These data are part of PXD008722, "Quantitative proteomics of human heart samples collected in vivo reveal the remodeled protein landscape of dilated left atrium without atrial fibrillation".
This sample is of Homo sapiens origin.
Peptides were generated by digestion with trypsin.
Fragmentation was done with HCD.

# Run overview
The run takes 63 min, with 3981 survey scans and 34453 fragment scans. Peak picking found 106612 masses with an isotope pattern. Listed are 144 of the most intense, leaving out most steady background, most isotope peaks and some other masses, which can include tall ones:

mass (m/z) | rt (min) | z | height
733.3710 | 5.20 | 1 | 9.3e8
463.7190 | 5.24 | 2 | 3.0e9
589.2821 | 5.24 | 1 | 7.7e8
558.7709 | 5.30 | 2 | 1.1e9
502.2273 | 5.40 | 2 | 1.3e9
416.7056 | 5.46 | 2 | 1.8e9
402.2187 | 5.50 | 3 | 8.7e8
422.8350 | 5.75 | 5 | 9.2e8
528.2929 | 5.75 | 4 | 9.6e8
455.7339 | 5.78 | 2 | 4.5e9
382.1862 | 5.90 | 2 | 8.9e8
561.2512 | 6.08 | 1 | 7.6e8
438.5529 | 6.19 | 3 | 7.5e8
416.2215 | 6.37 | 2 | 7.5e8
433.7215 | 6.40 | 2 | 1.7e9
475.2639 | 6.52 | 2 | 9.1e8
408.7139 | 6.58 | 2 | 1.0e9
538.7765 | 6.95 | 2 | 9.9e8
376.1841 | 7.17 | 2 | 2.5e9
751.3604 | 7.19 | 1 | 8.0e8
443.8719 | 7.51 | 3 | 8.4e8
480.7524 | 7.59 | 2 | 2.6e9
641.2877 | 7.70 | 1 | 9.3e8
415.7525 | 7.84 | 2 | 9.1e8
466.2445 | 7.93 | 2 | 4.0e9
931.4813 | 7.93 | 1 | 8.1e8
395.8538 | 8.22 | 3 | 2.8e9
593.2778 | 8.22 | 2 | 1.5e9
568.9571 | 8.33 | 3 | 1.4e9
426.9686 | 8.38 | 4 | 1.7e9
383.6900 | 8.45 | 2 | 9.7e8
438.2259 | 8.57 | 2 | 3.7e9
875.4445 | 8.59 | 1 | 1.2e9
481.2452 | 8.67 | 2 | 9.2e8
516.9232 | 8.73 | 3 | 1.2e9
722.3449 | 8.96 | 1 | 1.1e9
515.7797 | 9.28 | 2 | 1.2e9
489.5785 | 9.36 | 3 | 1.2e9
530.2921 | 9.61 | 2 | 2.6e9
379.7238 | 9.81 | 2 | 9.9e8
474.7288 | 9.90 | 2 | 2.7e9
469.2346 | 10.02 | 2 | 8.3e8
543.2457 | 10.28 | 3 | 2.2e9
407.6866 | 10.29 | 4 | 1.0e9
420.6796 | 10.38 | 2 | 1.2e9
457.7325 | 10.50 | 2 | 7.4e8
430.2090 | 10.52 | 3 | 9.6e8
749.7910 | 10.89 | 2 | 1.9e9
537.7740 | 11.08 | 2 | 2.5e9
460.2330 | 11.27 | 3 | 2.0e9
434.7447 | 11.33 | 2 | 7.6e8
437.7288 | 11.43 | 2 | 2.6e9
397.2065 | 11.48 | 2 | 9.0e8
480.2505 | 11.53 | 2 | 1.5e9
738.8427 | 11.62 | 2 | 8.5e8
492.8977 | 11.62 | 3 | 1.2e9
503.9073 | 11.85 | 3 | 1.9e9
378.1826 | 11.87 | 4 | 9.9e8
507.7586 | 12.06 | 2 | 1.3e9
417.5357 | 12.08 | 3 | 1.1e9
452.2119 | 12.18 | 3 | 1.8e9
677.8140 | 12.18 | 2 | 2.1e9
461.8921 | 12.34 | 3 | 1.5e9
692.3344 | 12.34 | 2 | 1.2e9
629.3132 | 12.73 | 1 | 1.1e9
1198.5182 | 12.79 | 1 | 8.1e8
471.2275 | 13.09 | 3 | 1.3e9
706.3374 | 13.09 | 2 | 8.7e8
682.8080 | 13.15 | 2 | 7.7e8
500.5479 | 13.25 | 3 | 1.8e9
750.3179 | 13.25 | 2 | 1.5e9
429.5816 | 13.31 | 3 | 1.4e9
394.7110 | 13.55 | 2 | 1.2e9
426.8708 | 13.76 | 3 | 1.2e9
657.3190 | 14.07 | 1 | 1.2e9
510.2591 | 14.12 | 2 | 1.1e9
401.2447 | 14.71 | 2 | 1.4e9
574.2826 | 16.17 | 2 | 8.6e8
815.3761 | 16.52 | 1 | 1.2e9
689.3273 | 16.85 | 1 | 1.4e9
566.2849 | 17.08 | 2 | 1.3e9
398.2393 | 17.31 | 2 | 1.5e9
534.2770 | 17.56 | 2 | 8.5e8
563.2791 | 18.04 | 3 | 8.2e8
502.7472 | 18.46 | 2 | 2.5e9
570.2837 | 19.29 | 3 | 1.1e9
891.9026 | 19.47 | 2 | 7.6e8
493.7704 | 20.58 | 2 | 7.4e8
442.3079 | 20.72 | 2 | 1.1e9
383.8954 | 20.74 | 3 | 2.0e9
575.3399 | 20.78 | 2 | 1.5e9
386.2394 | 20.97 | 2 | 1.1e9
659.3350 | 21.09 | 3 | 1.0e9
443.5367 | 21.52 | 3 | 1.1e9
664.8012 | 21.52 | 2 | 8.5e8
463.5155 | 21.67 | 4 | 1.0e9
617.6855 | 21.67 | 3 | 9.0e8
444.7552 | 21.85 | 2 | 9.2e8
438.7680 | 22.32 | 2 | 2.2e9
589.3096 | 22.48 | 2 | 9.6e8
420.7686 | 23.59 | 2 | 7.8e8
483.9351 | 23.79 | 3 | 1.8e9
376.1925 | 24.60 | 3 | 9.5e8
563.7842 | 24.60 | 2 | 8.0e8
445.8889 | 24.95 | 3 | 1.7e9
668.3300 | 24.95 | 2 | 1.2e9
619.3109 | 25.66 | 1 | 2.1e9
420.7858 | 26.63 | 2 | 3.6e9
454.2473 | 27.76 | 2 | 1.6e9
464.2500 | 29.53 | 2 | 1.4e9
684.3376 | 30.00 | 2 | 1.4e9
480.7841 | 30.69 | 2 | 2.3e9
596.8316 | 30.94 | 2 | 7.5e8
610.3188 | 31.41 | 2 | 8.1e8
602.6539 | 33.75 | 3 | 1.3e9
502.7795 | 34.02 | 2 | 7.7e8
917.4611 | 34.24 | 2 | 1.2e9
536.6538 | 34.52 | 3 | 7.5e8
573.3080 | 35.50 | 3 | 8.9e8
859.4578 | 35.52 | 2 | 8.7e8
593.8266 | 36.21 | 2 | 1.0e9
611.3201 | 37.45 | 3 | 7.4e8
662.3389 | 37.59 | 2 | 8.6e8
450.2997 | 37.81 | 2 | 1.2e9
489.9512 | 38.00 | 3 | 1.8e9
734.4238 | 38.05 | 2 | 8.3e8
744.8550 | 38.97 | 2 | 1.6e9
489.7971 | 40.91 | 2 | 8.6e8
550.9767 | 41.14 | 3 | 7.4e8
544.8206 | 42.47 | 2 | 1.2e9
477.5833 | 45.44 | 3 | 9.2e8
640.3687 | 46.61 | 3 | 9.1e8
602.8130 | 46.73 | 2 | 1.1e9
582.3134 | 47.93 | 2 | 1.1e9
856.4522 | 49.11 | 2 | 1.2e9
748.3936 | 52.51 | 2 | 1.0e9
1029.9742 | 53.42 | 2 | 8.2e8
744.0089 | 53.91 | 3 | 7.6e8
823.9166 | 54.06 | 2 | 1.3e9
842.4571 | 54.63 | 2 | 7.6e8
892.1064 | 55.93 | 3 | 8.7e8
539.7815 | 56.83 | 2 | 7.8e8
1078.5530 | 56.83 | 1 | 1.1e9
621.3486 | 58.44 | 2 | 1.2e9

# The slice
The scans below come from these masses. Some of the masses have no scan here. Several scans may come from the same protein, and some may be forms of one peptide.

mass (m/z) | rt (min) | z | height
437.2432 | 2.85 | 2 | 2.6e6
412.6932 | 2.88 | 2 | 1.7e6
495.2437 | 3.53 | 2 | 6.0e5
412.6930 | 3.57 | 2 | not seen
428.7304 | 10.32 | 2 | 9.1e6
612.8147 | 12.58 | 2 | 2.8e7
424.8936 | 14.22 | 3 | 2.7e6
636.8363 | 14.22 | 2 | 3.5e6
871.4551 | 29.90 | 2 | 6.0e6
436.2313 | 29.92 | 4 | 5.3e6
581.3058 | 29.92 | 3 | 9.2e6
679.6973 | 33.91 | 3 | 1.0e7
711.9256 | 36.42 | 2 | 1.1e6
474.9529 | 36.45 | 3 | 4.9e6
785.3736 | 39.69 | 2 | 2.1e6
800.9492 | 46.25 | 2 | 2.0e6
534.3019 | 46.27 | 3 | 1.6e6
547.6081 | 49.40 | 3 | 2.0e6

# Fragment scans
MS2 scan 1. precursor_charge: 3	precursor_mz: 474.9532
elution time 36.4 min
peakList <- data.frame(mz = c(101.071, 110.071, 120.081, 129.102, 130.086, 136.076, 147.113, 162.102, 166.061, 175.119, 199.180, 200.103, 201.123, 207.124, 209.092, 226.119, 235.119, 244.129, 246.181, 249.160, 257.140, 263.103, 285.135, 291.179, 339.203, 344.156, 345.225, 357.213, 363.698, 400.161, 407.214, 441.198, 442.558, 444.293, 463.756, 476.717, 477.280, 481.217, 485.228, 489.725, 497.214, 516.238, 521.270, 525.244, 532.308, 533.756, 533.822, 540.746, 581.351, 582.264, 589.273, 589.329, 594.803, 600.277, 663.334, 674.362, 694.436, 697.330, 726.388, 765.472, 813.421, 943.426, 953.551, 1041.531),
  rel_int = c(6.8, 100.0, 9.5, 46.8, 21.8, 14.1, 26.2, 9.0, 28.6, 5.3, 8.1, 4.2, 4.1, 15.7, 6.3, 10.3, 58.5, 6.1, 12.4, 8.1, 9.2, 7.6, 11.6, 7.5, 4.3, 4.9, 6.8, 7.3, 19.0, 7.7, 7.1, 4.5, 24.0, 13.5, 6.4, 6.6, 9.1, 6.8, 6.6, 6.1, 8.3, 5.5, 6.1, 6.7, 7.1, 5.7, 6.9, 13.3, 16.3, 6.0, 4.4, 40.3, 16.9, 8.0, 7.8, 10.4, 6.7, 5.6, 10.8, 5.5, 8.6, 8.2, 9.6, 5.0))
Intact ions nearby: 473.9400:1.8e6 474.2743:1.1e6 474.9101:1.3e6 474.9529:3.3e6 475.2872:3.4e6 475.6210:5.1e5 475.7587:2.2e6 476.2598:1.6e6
Assigned peaks:
ion	m/z
y1	175.119
y3	345.225
y4	444.293
y5	581.351
y5^2	291.179
y6	694.436
y7	765.472
y9	953.551
y9^2	477.280
y10^2	533.822
b2	244.129
b3	357.213
b2-18	226.119
b3-18	339.203
imm H	110.071
Candidate: DKLLSTALHVAVR
Assignment confidence: 99%
Protein: Ankyrin repeat domain-containing protein 1 (ANKRD1, Q15327)

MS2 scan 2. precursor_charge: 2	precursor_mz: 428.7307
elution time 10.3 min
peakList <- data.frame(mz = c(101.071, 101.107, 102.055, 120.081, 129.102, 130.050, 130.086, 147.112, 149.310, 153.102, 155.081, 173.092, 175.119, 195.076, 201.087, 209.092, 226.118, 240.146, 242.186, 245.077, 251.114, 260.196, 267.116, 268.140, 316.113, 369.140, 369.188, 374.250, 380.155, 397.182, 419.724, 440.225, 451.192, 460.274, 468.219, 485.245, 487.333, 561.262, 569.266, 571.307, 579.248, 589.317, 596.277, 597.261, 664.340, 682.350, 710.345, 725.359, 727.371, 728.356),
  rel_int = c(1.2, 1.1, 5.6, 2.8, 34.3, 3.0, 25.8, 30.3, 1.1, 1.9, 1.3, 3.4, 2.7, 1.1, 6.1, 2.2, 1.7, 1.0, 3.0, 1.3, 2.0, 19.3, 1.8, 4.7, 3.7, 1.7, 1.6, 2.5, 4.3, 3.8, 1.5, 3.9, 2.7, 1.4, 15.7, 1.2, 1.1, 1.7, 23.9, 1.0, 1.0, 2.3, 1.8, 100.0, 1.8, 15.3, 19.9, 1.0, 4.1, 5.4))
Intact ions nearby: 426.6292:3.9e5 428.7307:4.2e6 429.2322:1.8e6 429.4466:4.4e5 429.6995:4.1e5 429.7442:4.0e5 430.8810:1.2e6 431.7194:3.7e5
Assigned peaks:
ion	m/z
y1	147.112
y2	260.196
y4	460.274
y5	589.317
b2	268.140
b3	397.182
b4	468.219
b5	597.261
b6	710.345
y1-18	129.102
y1-17	130.086
y2-18	242.186
y5-18	571.307
b2-17	251.114
b3-17	380.155
b4-17	451.192
b5-18	579.248
a2	240.146
a3	369.188
a4	440.225
a5	569.266
a6	682.350
p-18^2	419.724
EA-28 internal	173.092
EA internal	201.087
imm Q	101.071
imm K	101.107
imm E	102.055
Candidate: (-17.03)-QREAELK
Assignment confidence: 99%
Protein: Ankyrin repeat domain-containing protein 1 (ANKRD1, Q15327)

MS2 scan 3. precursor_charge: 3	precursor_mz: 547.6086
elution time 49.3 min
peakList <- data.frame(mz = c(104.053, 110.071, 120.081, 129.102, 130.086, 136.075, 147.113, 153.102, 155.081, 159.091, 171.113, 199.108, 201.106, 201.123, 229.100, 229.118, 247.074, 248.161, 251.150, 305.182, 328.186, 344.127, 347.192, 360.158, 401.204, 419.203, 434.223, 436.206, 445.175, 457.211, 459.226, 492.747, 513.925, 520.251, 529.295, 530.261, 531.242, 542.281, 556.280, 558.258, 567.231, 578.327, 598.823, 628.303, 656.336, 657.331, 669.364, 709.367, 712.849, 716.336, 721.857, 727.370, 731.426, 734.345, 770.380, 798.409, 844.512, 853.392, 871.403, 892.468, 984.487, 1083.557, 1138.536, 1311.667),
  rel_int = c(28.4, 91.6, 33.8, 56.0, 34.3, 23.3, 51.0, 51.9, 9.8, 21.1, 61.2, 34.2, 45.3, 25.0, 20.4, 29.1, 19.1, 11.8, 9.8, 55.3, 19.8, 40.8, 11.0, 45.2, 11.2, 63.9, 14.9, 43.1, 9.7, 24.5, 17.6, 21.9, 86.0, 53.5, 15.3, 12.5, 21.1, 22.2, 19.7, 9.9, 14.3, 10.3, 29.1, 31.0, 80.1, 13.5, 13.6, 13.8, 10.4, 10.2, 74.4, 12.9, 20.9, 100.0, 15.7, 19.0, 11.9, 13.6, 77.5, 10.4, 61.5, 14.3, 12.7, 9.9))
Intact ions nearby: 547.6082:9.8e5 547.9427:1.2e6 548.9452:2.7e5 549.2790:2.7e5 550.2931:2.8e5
Assigned peaks:
ion	m/z
y1	147.113
y2	248.161
y3	305.182
y6	734.345
y7	871.403
y7^2	436.206
y8	984.487
y8^2	492.747
y9	1083.557
y9^2	542.281
y10^2	598.823
y11	1311.667
y11^2	656.336
y12^2	721.857
y13^2	770.380
y13^3	513.925
b2	199.108
b4	445.175
b5	558.258
b6	657.331
y1-18	129.102
y1-17	130.086
y5-18	530.261
y5-17	531.242
y6-18	716.336
y7-18	853.392
y12-18^2	712.849
a2	171.113
PM-28 internal	201.106
DL-28 internal	201.123
PM internal	229.100
DL internal	229.118
MD internal	247.074
LH internal	251.150
DLV internal	328.186
PMD internal	344.127
MDL internal	360.158
PMDL internal	457.211
MDLV internal	459.226
PMDLV internal	556.280
HWQN(+0.98) internal	567.231
PMDLVL internal	669.364
imm M	104.053
imm H	110.071
imm W	159.091
Candidate: TPMDLVLHWQN(+0.98)GTK
Assignment confidence: 95%
Protein: Ankyrin repeat domain-containing protein 1 (ANKRD1, Q15327)

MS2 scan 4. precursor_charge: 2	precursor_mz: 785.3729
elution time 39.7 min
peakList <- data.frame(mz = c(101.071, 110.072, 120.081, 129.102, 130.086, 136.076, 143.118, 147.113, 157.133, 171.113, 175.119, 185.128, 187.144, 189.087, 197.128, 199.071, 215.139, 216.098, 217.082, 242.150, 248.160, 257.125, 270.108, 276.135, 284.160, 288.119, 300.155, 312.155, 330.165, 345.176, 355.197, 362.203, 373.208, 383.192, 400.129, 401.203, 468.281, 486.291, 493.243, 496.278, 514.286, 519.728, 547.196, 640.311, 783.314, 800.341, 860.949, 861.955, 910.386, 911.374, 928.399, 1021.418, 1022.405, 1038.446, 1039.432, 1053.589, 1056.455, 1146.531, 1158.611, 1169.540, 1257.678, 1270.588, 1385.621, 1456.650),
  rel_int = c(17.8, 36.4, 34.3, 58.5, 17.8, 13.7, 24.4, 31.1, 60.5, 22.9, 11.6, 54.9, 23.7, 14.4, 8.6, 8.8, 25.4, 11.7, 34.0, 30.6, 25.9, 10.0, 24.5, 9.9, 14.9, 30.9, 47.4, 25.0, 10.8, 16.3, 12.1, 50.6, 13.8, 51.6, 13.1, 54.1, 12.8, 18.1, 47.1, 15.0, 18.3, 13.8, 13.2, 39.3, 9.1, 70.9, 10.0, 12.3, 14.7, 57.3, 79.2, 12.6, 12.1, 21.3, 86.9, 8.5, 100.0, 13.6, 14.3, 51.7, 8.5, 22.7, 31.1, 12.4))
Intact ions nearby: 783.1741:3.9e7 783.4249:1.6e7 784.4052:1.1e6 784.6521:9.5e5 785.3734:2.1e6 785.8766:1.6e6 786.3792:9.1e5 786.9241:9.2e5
Assigned peaks:
ion	m/z
y1	147.113
y2	248.160
y3	362.203
y4	493.243
y5	640.311
y6	800.341
y7	928.399
y8	1056.455
y9	1169.540
y10	1270.588
y11	1385.621
y12	1456.650
b2	185.128
b3	300.155
b4	401.203
b5	514.286
y1-18	129.102
y1-17	130.086
y3-17	345.176
y6-17	783.314
y7-18	910.386
y7-17	911.374
y8-18	1038.446
y8-17	1039.432
y8-18^2	519.728
b4-18	383.192
b5-18	496.278
a2	157.133
a4	373.208
a5	486.291
TL-28 internal	187.144
DT-28 internal	189.087
TL-18 internal	197.128
DT-18 internal	199.071
TL internal	215.139
NT internal	216.098
DT internal	217.082
LQ internal	242.150
QQ internal	257.125
ADT-18 internal	270.108
ADT internal	288.119
DTL-18 internal	312.155
DTL internal	330.165
imm Q	101.071
imm F	120.081
Candidate: LADTLQQC(+57.02)FMNTK
Assignment confidence: 99%
Protein: FYVE and coiled-coil domain-containing protein 1 (FYCO1, Q9BQS8)

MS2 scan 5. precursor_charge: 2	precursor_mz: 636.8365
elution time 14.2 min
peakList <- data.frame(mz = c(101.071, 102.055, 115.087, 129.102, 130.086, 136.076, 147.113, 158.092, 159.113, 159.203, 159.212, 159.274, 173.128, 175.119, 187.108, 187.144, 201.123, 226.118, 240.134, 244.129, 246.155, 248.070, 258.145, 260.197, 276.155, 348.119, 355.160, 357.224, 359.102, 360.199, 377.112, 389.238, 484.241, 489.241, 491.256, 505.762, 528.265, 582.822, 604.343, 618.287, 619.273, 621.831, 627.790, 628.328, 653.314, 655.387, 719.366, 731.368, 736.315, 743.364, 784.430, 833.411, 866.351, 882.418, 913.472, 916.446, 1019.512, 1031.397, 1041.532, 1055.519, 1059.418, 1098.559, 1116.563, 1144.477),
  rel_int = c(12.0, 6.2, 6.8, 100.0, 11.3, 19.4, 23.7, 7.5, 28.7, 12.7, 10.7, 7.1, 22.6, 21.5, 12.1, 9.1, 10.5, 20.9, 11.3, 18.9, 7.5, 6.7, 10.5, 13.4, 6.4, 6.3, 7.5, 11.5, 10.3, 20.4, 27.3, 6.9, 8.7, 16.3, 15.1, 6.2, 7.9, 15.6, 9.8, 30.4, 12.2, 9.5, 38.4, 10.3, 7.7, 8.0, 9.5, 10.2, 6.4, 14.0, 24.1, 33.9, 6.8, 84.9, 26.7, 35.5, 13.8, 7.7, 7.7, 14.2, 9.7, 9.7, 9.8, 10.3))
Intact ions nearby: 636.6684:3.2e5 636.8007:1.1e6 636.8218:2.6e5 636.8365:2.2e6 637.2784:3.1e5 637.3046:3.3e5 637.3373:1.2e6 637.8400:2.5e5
Assigned peaks:
ion	m/z
y1	175.119
y3	360.199
y4	489.241
y5	618.287
y6	731.368
y8	916.446
b2	201.123
b3	357.224
b6	655.387
b7	784.430
b8	913.472
b9	1041.532
b10	1098.559
y1-17	158.092
y9-17	1055.519
y9-17^2	528.265
a2	173.128
p-17^2	628.328
imm Q	101.071
imm E	102.055
Candidate: SLRGQLEEQGR
Assignment confidence: 99%
Protein: FYVE and coiled-coil domain-containing protein 1 (FYCO1, Q9BQS8)

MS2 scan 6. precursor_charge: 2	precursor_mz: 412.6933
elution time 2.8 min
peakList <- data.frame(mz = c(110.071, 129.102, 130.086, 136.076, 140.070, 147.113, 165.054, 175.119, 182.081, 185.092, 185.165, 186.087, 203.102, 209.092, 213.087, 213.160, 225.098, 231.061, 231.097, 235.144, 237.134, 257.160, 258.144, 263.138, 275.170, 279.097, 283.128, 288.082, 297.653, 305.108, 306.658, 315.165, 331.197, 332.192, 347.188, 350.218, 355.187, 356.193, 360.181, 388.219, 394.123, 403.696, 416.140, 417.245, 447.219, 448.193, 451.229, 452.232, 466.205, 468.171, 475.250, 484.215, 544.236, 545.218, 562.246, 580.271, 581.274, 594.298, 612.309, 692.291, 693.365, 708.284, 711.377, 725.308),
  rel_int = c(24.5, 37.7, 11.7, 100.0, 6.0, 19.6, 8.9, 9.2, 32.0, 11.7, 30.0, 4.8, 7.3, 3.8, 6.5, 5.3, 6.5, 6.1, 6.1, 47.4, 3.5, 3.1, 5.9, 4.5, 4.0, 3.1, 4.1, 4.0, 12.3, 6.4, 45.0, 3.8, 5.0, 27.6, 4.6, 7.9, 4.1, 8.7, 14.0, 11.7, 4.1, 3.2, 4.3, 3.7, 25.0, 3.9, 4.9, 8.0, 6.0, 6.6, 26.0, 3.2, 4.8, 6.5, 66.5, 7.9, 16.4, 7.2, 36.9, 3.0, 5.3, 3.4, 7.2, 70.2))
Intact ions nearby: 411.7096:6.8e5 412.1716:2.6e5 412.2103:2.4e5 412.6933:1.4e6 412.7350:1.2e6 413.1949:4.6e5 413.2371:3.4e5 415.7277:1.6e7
Assigned peaks:
ion	m/z
y1	147.113
y2	275.170
y3	332.192
y4	447.219
y5	562.246
y6	725.308
b2	263.138
y1-18	129.102
y1-17	130.086
y2-18	257.160
y2-17	258.144
y3-17	315.165
y5-18	544.236
y5-17	545.218
y6-17	708.284
a2	235.144
GQ internal	186.087
DD internal	231.061
YD internal	279.097
DDG internal	288.082
YDD internal	394.123
DDGQ internal	416.140
imm Y	136.076
Candidate: VYDDGQK
Assignment confidence: 99%
Protein: Palmdelphin (PALMD, Q9NP74)
Another precursor seems to contribute: LVHSGPSK (2+, m/z 412.73): b2 213.160, y3 331.197, b3 350.218, y4 388.219, y5 475.250, y6 612.309, y7 711.377

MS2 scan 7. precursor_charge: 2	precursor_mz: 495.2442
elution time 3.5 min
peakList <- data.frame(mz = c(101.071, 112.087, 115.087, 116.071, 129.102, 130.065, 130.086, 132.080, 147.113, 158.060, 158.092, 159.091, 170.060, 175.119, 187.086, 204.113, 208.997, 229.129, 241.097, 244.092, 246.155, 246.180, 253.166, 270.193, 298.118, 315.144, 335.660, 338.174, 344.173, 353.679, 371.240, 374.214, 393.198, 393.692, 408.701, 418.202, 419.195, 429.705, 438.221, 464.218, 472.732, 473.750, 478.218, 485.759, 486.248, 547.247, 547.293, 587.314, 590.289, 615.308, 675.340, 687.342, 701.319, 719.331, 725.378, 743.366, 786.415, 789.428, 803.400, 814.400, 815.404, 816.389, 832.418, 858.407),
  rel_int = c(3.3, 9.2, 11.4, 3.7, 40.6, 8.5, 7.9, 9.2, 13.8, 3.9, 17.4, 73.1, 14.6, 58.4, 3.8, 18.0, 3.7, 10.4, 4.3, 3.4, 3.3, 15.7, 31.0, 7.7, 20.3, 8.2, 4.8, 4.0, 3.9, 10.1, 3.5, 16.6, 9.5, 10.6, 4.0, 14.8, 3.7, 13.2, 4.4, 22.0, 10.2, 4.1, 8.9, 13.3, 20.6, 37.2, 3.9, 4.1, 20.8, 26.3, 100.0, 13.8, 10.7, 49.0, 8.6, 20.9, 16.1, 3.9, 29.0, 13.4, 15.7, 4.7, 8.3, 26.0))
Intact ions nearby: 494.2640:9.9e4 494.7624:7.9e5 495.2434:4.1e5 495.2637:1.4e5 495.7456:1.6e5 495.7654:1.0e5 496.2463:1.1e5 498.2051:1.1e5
Assigned peaks:
ion	m/z
y1	175.119
y3	418.202
y4	547.247
y5	675.340
y5^2	338.174
y6	803.400
b2	315.144
y1-17	158.092
y6-18^2	393.198
y6-17^2	393.692
b2-17	298.118
QD internal	244.092
imm Q	101.071
imm R-17	112.087
imm W	159.091
Candidate: WQKEQDR
Assignment confidence: 98%
Protein: LIM domain only protein 7 (LMO7, Q8WWI1)
Another precursor seems to contribute: LRESEQAR (2+, m/z 494.76): y2 246.155, b2 270.193, y3 374.214, y5 590.289, b5 615.308, y6 719.331, b6 743.366, b7 814.400

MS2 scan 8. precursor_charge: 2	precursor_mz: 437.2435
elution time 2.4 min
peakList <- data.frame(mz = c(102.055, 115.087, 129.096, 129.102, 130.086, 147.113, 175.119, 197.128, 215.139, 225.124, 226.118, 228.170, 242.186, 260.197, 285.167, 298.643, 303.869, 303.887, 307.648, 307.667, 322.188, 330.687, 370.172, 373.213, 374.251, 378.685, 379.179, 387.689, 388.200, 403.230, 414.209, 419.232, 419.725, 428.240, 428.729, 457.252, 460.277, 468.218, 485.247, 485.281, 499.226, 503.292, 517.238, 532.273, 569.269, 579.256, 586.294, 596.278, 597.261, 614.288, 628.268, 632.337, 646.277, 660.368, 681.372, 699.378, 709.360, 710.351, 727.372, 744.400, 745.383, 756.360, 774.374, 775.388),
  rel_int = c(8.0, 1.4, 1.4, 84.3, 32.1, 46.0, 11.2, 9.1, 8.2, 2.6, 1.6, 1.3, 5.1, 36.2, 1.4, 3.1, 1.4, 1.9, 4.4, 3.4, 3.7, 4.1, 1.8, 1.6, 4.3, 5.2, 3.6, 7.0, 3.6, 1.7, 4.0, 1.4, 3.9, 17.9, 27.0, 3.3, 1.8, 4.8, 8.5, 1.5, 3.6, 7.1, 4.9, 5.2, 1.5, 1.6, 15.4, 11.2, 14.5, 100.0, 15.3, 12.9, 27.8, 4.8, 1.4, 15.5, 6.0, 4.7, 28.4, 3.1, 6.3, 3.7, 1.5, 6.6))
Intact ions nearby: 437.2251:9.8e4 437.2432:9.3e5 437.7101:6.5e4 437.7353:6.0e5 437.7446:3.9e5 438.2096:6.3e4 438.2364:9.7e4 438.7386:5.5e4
Compared with scan 2, the neutral mass is about 17.03 Da heavier. The peaks in common include scan 2's y1, y2 and y4. Moved by the same mass: scan 2's b2 to 285.167, b3 to 414.209, b4 to 485.247, b5 to 614.288, b6 to 727.372.
Assigned peaks:
ion	m/z
y1	147.113
y2	260.197
y4	460.277
y6^2	373.213
b2	285.167
b3	414.209
b4	485.247
b5	614.288
b5^2	307.648
b6	727.372
y1-18	129.102
y1-17	130.086
y2-18	242.186
b4-17	468.218
b5-18	596.278
b5-17	597.261
b5-18^2	298.643
b6-18	709.360
b6-17	710.351
a4	457.252
a5	586.294
a6	699.378
p-18^2	428.240
p-17^2	428.729
imm E	102.055
Candidate: QREAELK
Assignment confidence: 99%
Protein: Ankyrin repeat domain-containing protein 1 (ANKRD1, Q15327)

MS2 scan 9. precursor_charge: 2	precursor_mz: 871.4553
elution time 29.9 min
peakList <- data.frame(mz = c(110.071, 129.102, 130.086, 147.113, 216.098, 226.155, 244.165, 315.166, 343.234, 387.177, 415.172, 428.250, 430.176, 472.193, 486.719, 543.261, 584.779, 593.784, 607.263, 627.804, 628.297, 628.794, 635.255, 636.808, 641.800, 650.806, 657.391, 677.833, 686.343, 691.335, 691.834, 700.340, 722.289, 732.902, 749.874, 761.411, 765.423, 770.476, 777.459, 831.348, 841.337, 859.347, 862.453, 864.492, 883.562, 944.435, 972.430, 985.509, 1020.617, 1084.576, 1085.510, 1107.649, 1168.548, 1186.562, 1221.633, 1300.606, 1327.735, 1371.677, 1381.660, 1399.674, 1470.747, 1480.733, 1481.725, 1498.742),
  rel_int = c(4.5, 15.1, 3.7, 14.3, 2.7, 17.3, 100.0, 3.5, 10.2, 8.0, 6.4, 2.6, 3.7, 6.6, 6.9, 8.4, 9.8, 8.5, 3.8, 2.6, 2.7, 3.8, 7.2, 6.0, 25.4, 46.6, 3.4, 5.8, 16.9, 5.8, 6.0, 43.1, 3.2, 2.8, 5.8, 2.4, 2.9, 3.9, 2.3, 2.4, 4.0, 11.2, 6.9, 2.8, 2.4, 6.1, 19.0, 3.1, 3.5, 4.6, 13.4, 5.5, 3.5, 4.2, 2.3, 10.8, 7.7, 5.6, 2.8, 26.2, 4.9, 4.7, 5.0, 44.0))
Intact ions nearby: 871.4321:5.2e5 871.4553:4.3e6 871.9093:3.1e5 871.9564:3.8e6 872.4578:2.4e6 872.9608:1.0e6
Assigned peaks:
ion	m/z
y1	147.113
y2	244.165
y3	343.234
y6	657.391
y7	770.476
y8	883.562
y9	1020.617
y10	1107.649
y12	1327.735
y13^2	732.902
y14^2	761.411
b4	415.172
b5	472.193
b6	635.255
b7	722.289
b8	859.347
b8^2	430.176
b9	972.430
b9^2	486.719
b10	1085.510
b10^2	543.261
b11	1186.562
b11^2	593.784
b12	1300.606
b12^2	650.806
b13	1399.674
b13^2	700.340
b14	1498.742
b14^2	749.874
y1-18	129.102
y1-17	130.086
y2-18	226.155
b8-18	841.337
b11-18	1168.548
b11-18^2	584.779
b12-18^2	641.800
b13-18	1381.660
b13-18^2	691.335
b13-17^2	691.834
b14-18	1480.733
b14-17	1481.725
a4	387.177
a6	607.263
a8	831.348
a9	944.435
a13	1371.677
a14	1470.747
p-18^2	862.453
TN internal	216.098
TNV internal	315.166
LTNV internal	428.250
imm H	110.071
Candidate: YGGHGYSHILTNVVPK
Assignment confidence: 99%
Protein: N-acetyltaurine hydrolase (PTER, Q96BW5)

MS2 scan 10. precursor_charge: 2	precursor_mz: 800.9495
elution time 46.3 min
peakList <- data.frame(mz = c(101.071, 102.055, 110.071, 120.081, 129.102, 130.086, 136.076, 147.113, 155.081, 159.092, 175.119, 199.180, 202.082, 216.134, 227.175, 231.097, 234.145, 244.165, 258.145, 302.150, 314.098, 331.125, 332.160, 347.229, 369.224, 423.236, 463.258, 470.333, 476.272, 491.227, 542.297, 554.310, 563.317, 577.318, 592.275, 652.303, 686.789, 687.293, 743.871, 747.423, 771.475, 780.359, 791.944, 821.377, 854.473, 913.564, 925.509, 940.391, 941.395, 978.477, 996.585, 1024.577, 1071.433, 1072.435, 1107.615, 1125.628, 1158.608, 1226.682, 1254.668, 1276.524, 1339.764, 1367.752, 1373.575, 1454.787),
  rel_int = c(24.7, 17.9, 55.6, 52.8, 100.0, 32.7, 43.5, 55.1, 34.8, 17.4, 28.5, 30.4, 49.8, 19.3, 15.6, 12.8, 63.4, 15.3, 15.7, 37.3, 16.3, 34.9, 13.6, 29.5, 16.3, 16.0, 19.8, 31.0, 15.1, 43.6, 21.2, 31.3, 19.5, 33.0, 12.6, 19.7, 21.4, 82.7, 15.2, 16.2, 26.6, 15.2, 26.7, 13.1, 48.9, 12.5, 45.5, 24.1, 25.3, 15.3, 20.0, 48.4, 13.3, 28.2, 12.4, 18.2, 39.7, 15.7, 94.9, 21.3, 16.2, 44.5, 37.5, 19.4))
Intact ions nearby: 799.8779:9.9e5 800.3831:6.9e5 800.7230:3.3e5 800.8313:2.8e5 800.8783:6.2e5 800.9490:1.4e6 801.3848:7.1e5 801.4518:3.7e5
Assigned peaks:
ion	m/z
y1	147.113
y2	234.145
y3	347.229
y4	476.272
y5	577.318
y7	747.423
b2	227.175
b7	854.473
b8	925.509
b8^2	463.258
b9	1024.577
b10	1125.628
b10^2	563.317
b11	1254.668
b12	1367.752
b13	1454.787
y1-18	129.102
y1-17	130.086
y2-18	216.134
b10-18	1107.615
b10-18^2	554.310
a2	199.180
a9	996.585
a12	1339.764
p-18^2	791.944
imm Q	101.071
imm E	102.055
Candidate: IIRDLQDAVTELSK
Assignment confidence: 99%
Protein: FYVE and coiled-coil domain-containing protein 1 (FYCO1, Q9BQS8)
Another precursor seems to contribute: IIPGFMC(+57.02)QGGDFTR (2+, m/z 799.88): y1 175.119, y3 423.236, y6 652.303, y7 780.359, y8 940.391, y9 1071.433

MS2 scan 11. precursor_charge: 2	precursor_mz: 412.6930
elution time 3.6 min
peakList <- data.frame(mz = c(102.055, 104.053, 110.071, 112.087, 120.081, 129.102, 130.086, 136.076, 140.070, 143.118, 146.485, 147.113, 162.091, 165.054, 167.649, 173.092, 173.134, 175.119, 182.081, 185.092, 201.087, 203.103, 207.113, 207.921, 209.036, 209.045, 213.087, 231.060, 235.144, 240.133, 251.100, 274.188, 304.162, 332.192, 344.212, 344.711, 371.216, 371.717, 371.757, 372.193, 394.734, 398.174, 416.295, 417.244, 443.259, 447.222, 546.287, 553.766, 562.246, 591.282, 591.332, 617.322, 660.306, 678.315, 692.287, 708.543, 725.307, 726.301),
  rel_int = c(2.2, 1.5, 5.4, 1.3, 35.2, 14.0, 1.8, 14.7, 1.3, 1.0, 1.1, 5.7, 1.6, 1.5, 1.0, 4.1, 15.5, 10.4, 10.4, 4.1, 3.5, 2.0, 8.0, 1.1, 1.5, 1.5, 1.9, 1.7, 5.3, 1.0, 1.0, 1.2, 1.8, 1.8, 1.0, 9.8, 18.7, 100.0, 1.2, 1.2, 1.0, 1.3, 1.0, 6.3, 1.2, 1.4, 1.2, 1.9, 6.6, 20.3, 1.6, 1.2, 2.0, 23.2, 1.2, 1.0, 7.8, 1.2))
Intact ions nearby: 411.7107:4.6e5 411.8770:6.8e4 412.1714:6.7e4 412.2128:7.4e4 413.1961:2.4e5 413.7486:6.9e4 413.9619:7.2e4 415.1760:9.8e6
The same precursor as scan 6. Recurring here: scan 6's y1, y3, y4, y5 and y6.
Assigned peaks:
ion	m/z
y1	147.113
y3	332.192
y4	447.222
y5	562.246
y6	725.307
y1-18	129.102
y1-17	130.086
a2	235.144
imm Y	136.076
Candidate: VYDDGQK
Assignment confidence: 90%
Protein: Palmdelphin (PALMD, Q9NP74)

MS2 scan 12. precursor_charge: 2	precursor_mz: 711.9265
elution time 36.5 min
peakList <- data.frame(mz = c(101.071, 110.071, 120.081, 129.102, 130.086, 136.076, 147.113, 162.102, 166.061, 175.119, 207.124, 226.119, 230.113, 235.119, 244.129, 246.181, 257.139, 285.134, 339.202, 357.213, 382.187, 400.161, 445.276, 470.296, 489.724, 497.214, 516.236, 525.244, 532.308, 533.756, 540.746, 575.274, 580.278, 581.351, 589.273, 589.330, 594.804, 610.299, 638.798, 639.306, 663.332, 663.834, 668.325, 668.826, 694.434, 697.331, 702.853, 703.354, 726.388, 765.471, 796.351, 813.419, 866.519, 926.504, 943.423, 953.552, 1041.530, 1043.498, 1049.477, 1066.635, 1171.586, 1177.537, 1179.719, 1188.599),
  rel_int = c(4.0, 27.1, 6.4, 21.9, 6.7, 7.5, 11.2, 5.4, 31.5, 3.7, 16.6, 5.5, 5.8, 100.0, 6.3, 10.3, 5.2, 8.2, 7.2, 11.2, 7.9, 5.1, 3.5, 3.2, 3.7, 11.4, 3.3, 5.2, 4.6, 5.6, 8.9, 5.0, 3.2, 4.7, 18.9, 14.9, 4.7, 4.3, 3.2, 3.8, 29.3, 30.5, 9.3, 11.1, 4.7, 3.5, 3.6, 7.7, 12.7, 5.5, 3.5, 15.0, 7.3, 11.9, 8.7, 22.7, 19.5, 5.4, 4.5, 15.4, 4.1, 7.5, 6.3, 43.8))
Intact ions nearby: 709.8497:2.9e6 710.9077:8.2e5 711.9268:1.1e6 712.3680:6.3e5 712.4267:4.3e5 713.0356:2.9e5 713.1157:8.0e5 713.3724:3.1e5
The same neutral mass as scan 1, at another charge and at about the same time. Shared peaks include that scan's b2, b3, y1, y5, y6, y7 and y9.
Assigned peaks:
ion	m/z
y1	175.119
y5	581.351
y6	694.434
y7	765.471
y8	866.519
y9	953.552
y10	1066.635
y11	1179.719
b2	244.129
b3	357.213
b4	470.296
b2-18	226.119
b3-18	339.202
imm H	110.071
Candidate: DKLLSTALHVAVR
Assignment confidence: 99%
Protein: Ankyrin repeat domain-containing protein 1 (ANKRD1, Q15327)

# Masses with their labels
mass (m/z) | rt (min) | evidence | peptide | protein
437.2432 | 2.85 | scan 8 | QREAELK | ANKRD1
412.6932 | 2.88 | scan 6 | VYDDGQK | PALMD
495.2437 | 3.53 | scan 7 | WQKEQDR | LMO7
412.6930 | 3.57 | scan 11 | VYDDGQK | PALMD
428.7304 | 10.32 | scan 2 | (-17.03)-QREAELK | ANKRD1
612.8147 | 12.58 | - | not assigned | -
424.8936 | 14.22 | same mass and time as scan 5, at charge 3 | SLRGQLEEQGR | FYCO1
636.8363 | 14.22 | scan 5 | SLRGQLEEQGR | FYCO1
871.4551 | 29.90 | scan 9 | YGGHGYSHILTNVVPK | PTER
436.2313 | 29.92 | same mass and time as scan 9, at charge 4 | YGGHGYSHILTNVVPK | PTER
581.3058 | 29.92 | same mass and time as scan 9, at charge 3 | YGGHGYSHILTNVVPK | PTER
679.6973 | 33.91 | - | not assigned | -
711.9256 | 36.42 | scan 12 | DKLLSTALHVAVR | ANKRD1
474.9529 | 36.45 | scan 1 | DKLLSTALHVAVR | ANKRD1
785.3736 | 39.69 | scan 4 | LADTLQQC(+57.02)FMNTK | FYCO1
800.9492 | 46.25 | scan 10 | IIRDLQDAVTELSK | FYCO1
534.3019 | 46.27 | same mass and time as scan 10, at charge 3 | IIRDLQDAVTELSK | FYCO1
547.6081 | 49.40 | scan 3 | TPMDLVLHWQN(+0.98)GTK | ANKRD1

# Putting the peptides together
- Scans 1, 2, 3, 8 and 12: 3 peptides of Ankyrin repeat domain-containing protein 1 (ANKRD1, Q15327). These scans cover residues 65-71, 216-228 and 287-300 of its 319 residues.
- Scans 4, 5 and 10: 3 peptides of FYVE and coiled-coil domain-containing protein 1 (FYCO1, Q9BQS8). These scans cover residues 13-26, 117-129 and 1027-1037 of its 1478 residues.